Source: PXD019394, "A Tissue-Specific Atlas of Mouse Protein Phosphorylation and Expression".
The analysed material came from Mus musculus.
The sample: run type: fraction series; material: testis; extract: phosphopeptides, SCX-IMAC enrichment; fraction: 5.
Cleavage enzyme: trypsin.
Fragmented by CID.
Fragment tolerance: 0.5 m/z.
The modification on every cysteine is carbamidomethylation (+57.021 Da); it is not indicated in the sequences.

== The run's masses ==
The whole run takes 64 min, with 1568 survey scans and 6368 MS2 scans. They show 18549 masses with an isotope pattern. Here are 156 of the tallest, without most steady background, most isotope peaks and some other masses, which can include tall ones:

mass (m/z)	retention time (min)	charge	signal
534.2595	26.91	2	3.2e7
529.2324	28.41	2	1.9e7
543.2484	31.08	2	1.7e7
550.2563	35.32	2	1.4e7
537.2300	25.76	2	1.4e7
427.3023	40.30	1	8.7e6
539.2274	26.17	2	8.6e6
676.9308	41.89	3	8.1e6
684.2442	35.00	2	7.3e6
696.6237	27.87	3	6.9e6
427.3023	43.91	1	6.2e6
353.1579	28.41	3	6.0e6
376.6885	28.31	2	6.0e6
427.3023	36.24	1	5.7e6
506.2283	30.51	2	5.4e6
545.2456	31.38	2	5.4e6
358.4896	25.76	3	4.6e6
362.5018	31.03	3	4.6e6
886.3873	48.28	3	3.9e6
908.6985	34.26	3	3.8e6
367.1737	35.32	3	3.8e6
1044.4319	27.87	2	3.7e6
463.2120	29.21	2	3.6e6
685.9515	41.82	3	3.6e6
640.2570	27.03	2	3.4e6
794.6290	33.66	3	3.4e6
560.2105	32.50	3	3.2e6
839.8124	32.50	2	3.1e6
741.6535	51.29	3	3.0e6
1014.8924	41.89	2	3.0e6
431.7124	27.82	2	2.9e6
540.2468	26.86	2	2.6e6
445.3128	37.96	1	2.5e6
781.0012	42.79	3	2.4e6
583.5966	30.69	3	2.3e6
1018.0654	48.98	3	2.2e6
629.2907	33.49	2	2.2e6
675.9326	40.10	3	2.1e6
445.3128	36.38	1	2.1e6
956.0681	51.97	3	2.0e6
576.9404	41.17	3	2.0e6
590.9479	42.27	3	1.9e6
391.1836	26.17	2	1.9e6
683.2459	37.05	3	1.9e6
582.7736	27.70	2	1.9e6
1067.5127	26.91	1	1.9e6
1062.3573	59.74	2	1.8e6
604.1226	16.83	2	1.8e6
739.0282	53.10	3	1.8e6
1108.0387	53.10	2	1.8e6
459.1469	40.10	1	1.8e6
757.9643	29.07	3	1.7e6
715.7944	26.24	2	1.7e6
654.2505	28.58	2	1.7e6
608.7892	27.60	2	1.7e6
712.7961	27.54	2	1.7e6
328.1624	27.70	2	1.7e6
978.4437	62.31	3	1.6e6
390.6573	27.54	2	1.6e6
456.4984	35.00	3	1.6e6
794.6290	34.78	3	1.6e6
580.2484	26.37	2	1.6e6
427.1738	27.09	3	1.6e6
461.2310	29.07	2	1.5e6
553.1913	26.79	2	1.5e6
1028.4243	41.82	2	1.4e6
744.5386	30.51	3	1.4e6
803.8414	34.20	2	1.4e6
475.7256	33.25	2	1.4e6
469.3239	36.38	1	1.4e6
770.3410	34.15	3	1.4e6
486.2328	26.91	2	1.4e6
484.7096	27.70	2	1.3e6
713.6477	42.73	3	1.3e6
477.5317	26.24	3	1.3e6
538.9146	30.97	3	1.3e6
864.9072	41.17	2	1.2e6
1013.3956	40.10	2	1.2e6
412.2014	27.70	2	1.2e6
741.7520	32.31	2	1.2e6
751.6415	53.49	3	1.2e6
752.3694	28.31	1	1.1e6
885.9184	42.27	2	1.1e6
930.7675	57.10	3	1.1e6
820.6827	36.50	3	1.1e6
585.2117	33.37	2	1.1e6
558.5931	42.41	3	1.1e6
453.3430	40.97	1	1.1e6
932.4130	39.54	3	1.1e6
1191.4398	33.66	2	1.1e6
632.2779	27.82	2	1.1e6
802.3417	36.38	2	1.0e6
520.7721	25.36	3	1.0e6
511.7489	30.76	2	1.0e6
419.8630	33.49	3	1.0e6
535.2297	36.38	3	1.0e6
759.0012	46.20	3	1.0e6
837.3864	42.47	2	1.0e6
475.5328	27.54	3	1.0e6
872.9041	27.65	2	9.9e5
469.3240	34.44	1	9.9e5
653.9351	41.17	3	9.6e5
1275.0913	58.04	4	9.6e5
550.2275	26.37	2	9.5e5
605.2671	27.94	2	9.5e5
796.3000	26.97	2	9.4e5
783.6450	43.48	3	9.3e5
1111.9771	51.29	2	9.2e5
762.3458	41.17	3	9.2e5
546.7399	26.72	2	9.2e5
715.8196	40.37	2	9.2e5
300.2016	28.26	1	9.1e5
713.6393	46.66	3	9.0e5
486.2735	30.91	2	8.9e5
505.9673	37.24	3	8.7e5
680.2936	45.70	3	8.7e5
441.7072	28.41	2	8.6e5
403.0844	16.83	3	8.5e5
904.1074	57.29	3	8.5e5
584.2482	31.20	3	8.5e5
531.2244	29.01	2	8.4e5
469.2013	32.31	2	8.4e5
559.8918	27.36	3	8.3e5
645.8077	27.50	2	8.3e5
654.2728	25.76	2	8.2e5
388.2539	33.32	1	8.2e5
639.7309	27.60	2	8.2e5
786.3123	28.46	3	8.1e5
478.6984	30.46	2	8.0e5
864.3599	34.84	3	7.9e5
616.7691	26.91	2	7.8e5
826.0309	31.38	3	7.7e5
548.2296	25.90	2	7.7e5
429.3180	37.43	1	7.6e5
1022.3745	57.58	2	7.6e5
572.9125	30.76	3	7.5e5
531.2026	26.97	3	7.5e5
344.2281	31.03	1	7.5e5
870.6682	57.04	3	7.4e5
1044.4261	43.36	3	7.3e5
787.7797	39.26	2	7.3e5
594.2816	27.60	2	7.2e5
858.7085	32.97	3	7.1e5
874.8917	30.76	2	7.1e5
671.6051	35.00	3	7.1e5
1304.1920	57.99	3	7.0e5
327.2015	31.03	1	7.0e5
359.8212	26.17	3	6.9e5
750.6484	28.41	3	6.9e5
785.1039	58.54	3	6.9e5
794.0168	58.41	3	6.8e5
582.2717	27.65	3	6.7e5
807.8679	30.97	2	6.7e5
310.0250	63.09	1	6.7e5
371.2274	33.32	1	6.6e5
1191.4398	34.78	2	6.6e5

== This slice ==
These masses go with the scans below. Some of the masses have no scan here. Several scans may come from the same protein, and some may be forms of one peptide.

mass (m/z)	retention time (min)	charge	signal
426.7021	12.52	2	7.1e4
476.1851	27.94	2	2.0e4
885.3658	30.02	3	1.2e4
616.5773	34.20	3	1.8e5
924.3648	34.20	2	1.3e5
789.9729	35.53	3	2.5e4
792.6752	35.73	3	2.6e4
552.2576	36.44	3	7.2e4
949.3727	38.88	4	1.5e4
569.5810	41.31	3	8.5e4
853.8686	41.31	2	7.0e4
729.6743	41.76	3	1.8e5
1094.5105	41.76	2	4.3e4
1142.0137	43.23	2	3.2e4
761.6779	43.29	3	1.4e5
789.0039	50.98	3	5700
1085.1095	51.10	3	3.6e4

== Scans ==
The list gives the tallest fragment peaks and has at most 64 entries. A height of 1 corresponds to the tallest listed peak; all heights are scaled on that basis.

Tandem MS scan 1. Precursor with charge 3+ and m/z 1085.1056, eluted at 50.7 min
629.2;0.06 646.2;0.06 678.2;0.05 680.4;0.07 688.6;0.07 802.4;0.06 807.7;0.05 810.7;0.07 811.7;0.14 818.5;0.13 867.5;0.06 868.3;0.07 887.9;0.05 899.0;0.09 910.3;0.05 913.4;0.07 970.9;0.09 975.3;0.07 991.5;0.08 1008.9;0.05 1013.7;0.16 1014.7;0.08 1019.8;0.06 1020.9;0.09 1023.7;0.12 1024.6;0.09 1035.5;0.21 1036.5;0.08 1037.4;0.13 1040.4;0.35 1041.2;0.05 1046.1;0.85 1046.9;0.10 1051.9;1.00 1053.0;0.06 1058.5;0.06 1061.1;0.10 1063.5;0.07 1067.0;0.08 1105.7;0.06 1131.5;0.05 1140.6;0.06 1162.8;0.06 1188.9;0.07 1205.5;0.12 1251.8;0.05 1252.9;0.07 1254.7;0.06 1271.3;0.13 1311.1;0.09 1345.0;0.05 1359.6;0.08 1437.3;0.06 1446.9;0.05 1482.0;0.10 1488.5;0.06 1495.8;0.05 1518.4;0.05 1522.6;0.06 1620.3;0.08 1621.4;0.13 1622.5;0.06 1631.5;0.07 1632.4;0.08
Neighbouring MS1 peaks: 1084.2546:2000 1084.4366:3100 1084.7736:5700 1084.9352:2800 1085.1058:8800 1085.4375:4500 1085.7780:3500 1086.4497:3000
Rank 1: YKDSTSLDQS(ph)PTDIPVHEDDALS(ph)EWNE isolated at M+2
Confidence: 0.45
Also possible: YKDS(ph)TSLDQSPTDIPVHEDDALS(ph)EWNE isolated at M+2 (0.15); YKDSTS(ph)LDQSPTDIPVHEDDALS(ph)EWNE isolated at M+2 (0.10); Y(ph)KDSTSLDQSPTDIPVHEDDALS(ph)EWNE isolated at M+2 (0.05)
These differ only in where the modification sits.
Source protein: Sperm acrosome membrane-associated protein 1 (Spaca1, Q9DA48), if the peptide is right
Marked peaks, taking the likeliest candidate:
- y5-H3PO4, 646.2
- y14-H3PO4(2+), 818.5
- y14(2+), 867.5
- y17(2+), 1023.7
- b26(3+), 1035.5
- p-H3PO4(3+), 1051.9
- y18-H3PO4(2+), 1058.5
- b10, 1205.5
- b22(2+), 1254.7
- b25-H3PO4(2+), 1446.9
- y13-H3PO4, 1522.6

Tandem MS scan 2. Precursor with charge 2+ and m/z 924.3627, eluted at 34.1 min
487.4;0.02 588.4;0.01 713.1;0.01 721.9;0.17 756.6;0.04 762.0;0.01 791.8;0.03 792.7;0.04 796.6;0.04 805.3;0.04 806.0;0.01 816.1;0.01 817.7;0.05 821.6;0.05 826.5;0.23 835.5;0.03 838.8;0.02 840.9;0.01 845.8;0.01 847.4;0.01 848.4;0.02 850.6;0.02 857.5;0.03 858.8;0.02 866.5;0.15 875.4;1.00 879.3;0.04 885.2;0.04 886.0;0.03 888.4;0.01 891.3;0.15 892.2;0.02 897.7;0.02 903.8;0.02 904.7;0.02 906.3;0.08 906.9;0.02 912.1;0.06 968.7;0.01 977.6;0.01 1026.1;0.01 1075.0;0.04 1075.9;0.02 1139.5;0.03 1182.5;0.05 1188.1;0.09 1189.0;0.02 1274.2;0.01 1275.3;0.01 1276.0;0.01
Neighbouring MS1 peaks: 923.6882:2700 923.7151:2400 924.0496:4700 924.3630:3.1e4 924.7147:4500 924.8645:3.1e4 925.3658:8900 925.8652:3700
Rank 1: S(ph)AS(ph)PYPTHCLSSPQR
Confidence: 0.90
Source protein: Zinc finger CCCH domain-containing protein 13 (Zc3h13, E9Q784)
Marked peaks:
- y4, 487.4
- y12(2+), 721.9
- y13-H3PO4(2+), 756.6
- y14-H3PO4(2+), 791.8
- y13(2+), 805.3
- p-H3PO4(2+), 875.4
- y10, 1182.5

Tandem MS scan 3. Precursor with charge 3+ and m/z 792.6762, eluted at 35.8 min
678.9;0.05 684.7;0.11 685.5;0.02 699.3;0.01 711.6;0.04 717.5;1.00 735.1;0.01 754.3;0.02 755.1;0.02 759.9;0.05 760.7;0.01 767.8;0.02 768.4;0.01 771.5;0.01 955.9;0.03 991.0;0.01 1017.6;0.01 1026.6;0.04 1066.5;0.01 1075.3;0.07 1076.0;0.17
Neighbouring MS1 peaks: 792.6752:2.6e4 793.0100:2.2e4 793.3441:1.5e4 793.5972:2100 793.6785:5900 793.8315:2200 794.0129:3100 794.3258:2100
Rank 1: LLPAAS(ph)SDAESGTGSS(ph)DREPIR
Confidence: 0.10
Also possible: LLPAAS(ph)SDAESGTGS(ph)SDREPIR (0.10); LLPAAS(ph)SDAES(ph)GTGSSDREPIR (0.05); LLPAASS(ph)DAESGTGSS(ph)DREPIR (0.05)
These differ only in where the modification sits.
Source protein: Microtubule cross-linking factor 1 (Mtcl1, Q3UHU5), if the peptide is right
Marked peaks, taking the likeliest candidate:
- y20-H3PO4(3+) or y19(3+), 684.7
- y20(3+), 717.5
- y17(2+), 955.9
- y20-H3PO4(2+), 1026.6
- y20(2+), 1075.3

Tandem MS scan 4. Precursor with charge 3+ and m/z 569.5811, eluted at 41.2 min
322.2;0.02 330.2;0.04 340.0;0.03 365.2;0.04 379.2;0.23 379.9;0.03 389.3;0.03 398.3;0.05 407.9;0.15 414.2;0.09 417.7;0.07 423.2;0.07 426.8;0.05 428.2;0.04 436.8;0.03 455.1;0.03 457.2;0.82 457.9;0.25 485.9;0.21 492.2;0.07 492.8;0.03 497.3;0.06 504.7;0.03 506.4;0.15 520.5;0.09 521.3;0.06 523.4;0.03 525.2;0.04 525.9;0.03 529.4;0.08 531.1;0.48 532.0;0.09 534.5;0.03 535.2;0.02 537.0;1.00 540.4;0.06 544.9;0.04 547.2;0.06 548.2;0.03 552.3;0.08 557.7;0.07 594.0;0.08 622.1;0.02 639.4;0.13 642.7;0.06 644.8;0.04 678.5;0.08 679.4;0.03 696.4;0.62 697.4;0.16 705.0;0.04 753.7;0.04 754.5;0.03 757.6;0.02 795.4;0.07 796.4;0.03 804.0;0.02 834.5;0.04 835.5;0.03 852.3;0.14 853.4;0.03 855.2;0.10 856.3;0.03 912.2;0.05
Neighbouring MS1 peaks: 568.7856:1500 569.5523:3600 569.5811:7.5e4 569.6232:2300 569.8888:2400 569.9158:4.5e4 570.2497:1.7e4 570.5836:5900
Rank 1: GRS(ph)PS(ph)PLGVGSETFR
Confidence: 0.99
Source protein: Microtubule cross-linking factor 1 (Mtcl1, Q3UHU5)
Marked peaks:
- y2, 322.2
- b7-H3PO4(2+), 379.2
- y7(2+), 398.3
- b8-H3PO4(2+), 407.9
- y3, 423.2
- y8(2+), 426.8
- b7(2+), 428.2
- b10-H3PO4(2+), 485.9
- b9(2+), 506.4
- b11-H3PO4(2+), 529.4
- p-H3PO4(3+), 537.0
- b5-H3PO4, 547.2
- b5-H3PO4+i, 548.2
- y4, 552.3
- b12-H3PO4(2+), 594.0
- y5, 639.4
- y6, 696.4
- y6+i, 697.4
- y7, 795.4
- y7+i, 796.4
- y8, 852.3
- y8+i, 853.4
- b7, 855.2
- b7+i, 856.3

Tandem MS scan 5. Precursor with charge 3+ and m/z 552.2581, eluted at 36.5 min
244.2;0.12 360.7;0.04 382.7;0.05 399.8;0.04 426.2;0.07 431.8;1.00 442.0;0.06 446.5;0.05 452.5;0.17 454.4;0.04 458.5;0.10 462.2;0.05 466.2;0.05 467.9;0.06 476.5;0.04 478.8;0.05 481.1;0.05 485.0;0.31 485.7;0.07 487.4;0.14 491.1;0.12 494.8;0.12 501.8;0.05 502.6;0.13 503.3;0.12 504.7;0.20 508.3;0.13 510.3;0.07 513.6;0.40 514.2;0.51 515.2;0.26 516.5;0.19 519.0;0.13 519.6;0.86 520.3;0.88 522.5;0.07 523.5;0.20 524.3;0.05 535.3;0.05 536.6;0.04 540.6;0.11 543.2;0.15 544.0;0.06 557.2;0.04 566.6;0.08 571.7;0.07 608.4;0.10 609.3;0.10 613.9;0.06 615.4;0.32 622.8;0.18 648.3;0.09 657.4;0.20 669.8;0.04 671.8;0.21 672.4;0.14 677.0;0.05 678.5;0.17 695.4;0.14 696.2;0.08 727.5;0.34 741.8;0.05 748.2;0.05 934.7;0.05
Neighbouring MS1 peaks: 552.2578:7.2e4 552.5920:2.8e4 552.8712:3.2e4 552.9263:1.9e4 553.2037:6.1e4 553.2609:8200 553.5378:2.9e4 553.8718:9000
Rank 1: SPQLSLS(ph)PRPTS(ph)PK
Confidence: 0.55
Also possible: SPQLSLS(ph)PRPT(ph)SPK (0.45)
These differ only in where the modification sits.
Source protein: Protein Wiz (Wiz, O88286)
Marked peaks, taking the likeliest candidate:
- y2, 244.2
- y7-H3PO4(2+), 382.7
- b4, 426.2
- y7(2+), 431.8
- y8-H3PO4(2+), 466.2
- y12(3+), 491.1
- p-H3PO4(3+), 519.6
- y9(2+), 571.7
- b6-H2O, 608.4
- y5, 609.3
- y10(2+), 615.4
- b11(2+) or y11-H3PO4(2+), 622.8
- b12-H3PO4(2+), 657.4
- y11(2+), 671.8
- b7-H3PO4, 695.4
- b7-H3PO4+i, 696.2

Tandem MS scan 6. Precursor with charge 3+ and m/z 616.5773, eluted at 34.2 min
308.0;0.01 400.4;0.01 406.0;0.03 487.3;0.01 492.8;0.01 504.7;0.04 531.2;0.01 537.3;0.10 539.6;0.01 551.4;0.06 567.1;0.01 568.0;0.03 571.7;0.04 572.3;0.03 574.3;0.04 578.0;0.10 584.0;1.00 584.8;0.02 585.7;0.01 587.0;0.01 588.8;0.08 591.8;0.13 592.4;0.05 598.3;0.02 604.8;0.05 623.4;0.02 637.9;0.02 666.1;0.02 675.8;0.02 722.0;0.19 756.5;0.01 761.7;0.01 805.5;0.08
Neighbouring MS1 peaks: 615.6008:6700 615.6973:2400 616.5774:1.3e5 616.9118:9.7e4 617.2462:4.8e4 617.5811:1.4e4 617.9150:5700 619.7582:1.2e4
Rank 1: S(ph)AS(ph)PYPTHCLSSPQR
Confidence: 0.98
Source protein: Zinc finger CCCH domain-containing protein 13 (Zc3h13, E9Q784)
Marked peaks:
- b3, 406.0
- y13(3+), 537.3
- b9-H2O(2+), 572.3
- y5, 574.3
- p-H3PO4(3+), 584.0
- b10-H3PO4(2+), 588.8
- y10(2+), 591.8
- b10(2+), 637.9
- b5, 666.1
- y12(2+), 722.0
- y13(2+), 805.5

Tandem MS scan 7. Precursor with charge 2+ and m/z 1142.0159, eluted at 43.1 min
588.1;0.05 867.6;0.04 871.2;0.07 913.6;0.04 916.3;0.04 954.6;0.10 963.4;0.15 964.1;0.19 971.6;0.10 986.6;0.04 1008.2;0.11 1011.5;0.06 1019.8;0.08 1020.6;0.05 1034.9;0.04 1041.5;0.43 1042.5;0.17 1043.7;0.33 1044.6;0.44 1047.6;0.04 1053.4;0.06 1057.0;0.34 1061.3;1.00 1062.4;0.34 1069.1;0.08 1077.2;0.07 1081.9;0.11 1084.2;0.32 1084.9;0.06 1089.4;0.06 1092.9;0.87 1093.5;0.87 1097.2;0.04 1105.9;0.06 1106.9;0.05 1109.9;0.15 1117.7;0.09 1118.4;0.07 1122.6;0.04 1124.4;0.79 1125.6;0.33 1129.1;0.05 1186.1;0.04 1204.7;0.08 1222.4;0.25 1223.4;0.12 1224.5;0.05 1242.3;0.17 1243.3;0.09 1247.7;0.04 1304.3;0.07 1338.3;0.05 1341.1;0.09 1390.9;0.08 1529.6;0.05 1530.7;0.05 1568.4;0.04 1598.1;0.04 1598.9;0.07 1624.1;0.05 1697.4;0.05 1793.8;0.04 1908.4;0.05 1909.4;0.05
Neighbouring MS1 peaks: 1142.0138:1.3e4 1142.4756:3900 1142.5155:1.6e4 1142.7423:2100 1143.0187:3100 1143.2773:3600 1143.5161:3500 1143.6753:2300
Rank 1: GLPSAGSKEDVT(ph)PPLS(ph)PDDLK
Confidence: 0.98
Source protein: Microtubule cross-linking factor 1 (Mtcl1, Q3UHU5)
Marked peaks:
- b18(2+), 954.6
- y9-H3PO4, 963.4
- y8, 964.1
- y18(2+) or y19-H3PO4(2+), 1008.2
- b20-H3PO4(2+), 1019.8
- b11, 1041.5
- b11+i, 1042.5
- y19(2+), 1057.0
- y9, 1061.3
- y9+i, 1062.4
- p-H3PO4(2+), 1093.5
- b12-H3PO4, 1124.4
- b12-H3PO4+i, 1125.6
- b12, 1222.4
- b12+i, 1223.4
- y10, 1242.3
- y10+i, 1243.3
- b15, 1529.6
- b15+i, 1530.7
- y13-NH3, 1568.4
- b17, 1793.8

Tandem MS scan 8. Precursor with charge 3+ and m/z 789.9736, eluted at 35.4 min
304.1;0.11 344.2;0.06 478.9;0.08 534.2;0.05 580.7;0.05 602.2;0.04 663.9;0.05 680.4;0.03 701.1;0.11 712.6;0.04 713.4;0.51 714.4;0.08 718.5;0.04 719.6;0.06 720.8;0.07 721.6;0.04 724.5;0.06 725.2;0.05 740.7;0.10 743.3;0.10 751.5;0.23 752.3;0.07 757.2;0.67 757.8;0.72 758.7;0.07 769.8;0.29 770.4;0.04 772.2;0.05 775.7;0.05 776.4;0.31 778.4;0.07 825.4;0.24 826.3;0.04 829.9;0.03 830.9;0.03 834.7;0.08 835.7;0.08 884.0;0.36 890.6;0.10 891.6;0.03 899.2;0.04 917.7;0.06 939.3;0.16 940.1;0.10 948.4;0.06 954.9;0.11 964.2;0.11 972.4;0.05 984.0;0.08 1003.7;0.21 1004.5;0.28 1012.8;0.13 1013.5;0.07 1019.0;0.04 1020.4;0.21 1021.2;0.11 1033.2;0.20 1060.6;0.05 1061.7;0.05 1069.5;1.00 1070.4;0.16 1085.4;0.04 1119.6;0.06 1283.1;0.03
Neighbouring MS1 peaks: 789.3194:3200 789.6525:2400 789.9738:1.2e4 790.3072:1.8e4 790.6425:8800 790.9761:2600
Rank 1: MVIEEVENS(ph)GDEGGKGS(ph)ADER
Confidence: 0.99
Source protein: Sperm-associated antigen 1 (Spag1, Q80ZX8)
Marked peaks:
- y2, 304.1
- b3, 344.2
- y9(2+), 478.9
- b5, 602.2
- y13-H3PO4(2+), 663.9
- b6, 701.1
- y14-H3PO4(2+), 720.8
- p-H3PO4(3+), 757.2
- y14(2+), 769.8
- y7-NH3 or y15-H2O(2+), 825.4
- y15(2+) or y16-H3PO4(2+), 834.7
- y16(2+), 884.0
- y9-NH3 or y17-H2O(2+), 939.3
- y17(2+), 948.4
- y18-H3PO4(2+), 964.2
- b19-H3PO4(2+), 984.0
- y18(2+), 1012.8
- b9-H3PO4, 1013.5
- y19-H3PO4(2+), 1020.4
- b19(2+), 1033.2
- y19(2+), 1069.5
- y10, 1085.4

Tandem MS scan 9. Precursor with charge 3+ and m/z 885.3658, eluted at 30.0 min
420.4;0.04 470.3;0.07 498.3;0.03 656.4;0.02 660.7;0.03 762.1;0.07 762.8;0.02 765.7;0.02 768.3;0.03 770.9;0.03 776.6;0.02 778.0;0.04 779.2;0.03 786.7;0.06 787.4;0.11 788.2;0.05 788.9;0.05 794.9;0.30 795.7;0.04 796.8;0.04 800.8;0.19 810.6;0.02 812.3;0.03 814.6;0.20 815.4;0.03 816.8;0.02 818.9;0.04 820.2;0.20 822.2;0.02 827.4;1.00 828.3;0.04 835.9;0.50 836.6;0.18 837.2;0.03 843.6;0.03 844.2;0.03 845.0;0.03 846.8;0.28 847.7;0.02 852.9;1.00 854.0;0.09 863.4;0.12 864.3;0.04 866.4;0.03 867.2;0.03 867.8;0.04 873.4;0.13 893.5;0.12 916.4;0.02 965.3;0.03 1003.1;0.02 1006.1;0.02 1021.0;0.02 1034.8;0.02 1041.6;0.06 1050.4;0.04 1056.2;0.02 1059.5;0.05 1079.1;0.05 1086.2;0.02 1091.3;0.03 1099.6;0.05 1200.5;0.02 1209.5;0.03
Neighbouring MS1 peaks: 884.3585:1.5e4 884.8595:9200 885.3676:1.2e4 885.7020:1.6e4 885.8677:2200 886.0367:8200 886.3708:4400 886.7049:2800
Rank 1: SS(ph)PGGASTGSPGPGS(ph)QEDVGGRAPPER
Confidence: 0.55
Also possible: S(ph)SPGGASTGSPGPGS(ph)QEDVGGRAPPER (0.15); SS(ph)PGGASTGS(ph)PGPGSQEDVGGRAPPER (0.05)
These differ only in where the modification sits.
Source protein: Microtubule cross-linking factor 1 (Mtcl1, Q3UHU5), if the peptide is right
Marked peaks, taking the likeliest candidate:
- y4, 498.3
- y25(3+), 800.8
- y16-H2O(2+), 835.9
- p-H3PO4(3+), 852.9
- y17(2+), 893.5
- y21(2+), 1059.5

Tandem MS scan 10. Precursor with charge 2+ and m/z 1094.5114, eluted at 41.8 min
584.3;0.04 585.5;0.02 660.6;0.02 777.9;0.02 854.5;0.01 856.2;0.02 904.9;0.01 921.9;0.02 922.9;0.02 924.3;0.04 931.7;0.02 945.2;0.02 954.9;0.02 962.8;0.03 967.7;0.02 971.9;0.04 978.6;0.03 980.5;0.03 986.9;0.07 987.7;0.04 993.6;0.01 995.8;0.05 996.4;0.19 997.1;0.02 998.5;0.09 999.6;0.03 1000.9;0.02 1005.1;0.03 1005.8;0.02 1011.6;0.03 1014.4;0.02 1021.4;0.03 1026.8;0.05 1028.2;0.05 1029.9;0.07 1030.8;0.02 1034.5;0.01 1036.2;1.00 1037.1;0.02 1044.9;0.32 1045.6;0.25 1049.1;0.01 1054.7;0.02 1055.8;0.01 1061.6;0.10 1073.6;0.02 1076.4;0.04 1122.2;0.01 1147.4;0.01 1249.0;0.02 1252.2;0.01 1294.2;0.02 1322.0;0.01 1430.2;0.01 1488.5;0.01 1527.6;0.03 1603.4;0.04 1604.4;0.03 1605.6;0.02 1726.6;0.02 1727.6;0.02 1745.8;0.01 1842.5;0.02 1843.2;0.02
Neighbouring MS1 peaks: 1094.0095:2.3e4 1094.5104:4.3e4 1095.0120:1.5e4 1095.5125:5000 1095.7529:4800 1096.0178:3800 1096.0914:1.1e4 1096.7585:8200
Rank 1: GLQERPSSS(ph)S(ph)PQLTVDVVK isolated at M+1
Confidence: 0.35
Also possible: GLQERPSS(ph)SS(ph)PQLTVDVVK isolated at M+1 (0.25); GLQERPS(ph)SSS(ph)PQLTVDVVK isolated at M+1 (0.20)
These differ only in where the modification sits.
Source protein: Isoform 2 of Serine-rich coiled-coil domain-containing protein 2 (Ccser2, Q3UHI0-2) (or a close relative)
Marked peaks, taking the likeliest candidate:
- b5, 584.3
- b9-H3PO4, 924.3
- y16(2+), 945.2
- y9-H2O, 980.5
- y9, 998.5
- y9+i, 999.6
- p-H3PO4(2+), 1044.9
- b13, 1527.6

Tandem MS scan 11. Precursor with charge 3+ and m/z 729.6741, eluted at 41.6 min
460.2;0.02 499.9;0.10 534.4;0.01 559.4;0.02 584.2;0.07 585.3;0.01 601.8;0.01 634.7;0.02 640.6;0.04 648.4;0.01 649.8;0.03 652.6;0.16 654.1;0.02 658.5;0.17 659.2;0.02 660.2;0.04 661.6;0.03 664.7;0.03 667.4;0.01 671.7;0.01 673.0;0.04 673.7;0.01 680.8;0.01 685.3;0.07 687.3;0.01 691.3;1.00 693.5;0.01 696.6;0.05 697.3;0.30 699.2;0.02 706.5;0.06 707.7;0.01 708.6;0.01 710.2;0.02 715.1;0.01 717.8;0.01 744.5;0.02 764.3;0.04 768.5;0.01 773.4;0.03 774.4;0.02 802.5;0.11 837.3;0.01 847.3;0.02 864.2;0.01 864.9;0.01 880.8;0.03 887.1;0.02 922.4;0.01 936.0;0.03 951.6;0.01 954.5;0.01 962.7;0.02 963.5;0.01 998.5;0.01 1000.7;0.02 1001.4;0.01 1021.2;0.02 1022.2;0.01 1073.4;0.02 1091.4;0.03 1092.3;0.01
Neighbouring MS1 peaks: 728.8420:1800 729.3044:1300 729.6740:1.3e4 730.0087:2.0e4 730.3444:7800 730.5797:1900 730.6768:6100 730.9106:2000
Rank 1: GLQERPSS(ph)SS(ph)PQLTVDVVK
Confidence: 0.50
Also possible: GLQERPSSS(ph)S(ph)PQLTVDVVK (0.25); GLQERPS(ph)SSS(ph)PQLTVDVVK (0.10); GLQERPSS(ph)S(ph)SPQLTVDVVK (0.05)
These differ only in where the modification sits.
Source protein: Isoform 2 of Serine-rich coiled-coil domain-containing protein 2 (Ccser2, Q3UHI0-2) (or a close relative)
Marked peaks, taking the likeliest candidate:
- y9(2+), 499.9
- b5, 584.2
- b5+i, 585.3
- b11-H2O(2+), 634.7
- b12-H3PO4(2+), 658.5
- y6, 660.2
- y12-H3PO4(2+), 661.6
- p-H3PO4(3+), 697.3
- b13(2+), 764.3
- y7, 773.4
- y14(2+), 802.5
- y16-H2O(2+), 936.0
- b10-H3PO4, 1091.4
- b10-H3PO4+i, 1092.3

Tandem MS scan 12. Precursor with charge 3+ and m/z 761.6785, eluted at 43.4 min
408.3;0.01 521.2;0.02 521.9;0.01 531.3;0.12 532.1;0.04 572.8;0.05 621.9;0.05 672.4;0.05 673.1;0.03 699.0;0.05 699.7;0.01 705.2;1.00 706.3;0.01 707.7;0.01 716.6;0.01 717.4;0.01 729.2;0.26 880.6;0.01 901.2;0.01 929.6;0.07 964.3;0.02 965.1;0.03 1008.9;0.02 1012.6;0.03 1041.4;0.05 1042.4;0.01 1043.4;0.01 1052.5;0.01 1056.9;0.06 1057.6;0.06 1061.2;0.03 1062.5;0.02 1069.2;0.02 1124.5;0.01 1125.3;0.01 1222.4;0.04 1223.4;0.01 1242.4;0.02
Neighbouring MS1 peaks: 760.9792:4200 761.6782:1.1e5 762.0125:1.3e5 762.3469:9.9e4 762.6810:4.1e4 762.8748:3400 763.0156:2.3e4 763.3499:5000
Same neutral mass as scan 7, at another charge and at about the same time. Shared peaks include that scan's b11, b12, y10 and y19(2+).
Rank 1: GLPSAGSKEDVT(ph)PPLS(ph)PDDLK
Confidence: 0.98
Source protein: Microtubule cross-linking factor 1 (Mtcl1, Q3UHU5)
Marked peaks:
- y9(2+), 531.3
- y10-H3PO4(2+), 572.8
- y10(2+), 621.9
- y19(3+), 705.2
- y16(2+), 929.6
- y17(2+), 965.1
- y18(2+), 1008.9
- b19(2+), 1012.6
- b11, 1041.4
- b11+i, 1042.4
- y19(2+), 1056.9
- b12-H3PO4, 1124.5
- b12, 1222.4
- b12+i, 1223.4
- y10, 1242.4

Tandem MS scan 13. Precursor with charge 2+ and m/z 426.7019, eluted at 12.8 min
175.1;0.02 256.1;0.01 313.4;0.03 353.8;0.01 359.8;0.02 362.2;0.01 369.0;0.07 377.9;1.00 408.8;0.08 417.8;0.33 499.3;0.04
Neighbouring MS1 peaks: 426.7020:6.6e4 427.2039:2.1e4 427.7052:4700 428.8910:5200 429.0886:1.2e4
Rank 1: (ac)-SGS(ph)PVKR
Confidence: 0.95
Source protein: Transaldolase (Taldo1, Q93092)
Marked peaks:
- y1, 175.1
- b3-H3PO4, 256.1
- y6-H3PO4(2+), 313.4
- p-H3PO4(2+), 377.9
- p-H2O(2+), 417.8
- y4, 499.3

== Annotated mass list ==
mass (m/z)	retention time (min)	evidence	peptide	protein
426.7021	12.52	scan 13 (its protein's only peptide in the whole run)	(ac)-SGS(ph)PVKR	Taldo1 (rests on one peptide)
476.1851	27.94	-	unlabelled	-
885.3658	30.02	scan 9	SS(ph)PGGASTGSPGPGS(ph)QEDVGGRAPPER (uncertain)	Mtcl1, if the peptide is right
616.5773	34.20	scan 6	S(ph)AS(ph)PYPTHCLSSPQR	Zc3h13
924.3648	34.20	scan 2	S(ph)AS(ph)PYPTHCLSSPQR	Zc3h13
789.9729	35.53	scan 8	MVIEEVENS(ph)GDEGGKGS(ph)ADER	Spag1
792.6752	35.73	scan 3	LLPAAS(ph)SDAESGTGSS(ph)DREPIR (only a guess)	Mtcl1, if the peptide is right
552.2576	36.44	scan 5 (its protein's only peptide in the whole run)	SPQLSLS(ph)PRPTS(ph)PK (site uncertain)	Wiz (rests on one peptide)
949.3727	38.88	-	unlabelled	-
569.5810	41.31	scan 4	GRS(ph)PS(ph)PLGVGSETFR	Mtcl1
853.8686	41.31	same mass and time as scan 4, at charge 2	GRS(ph)PS(ph)PLGVGSETFR	Mtcl1
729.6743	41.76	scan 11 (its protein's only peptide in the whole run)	GLQERPSS(ph)SS(ph)PQLTVDVVK (site uncertain)	Ccser2 (or a close relative) (rests on one peptide)
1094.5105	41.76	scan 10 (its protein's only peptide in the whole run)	GLQERPSSS(ph)S(ph)PQLTVDVVK isolated at M+1 (site uncertain)	Ccser2 (or a close relative) (rests on one peptide)
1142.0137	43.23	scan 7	GLPSAGSKEDVT(ph)PPLS(ph)PDDLK	Mtcl1
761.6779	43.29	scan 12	GLPSAGSKEDVT(ph)PPLS(ph)PDDLK	Mtcl1
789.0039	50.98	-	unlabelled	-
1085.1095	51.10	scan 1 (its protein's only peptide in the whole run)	YKDSTSLDQS(ph)PTDIPVHEDDALS(ph)EWNE isolated at M+2 (only a guess)	Spaca1, if the peptide is right (rests on one peptide)

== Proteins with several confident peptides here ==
- Scans 4, 7 and 12: 2 peptides of Microtubule cross-linking factor 1 (Mtcl1, Q3UHU5). These scans cover residues 1392-1412 and 1797-1811 of its 1945 residues. Scans 3 and 9 may belong here too.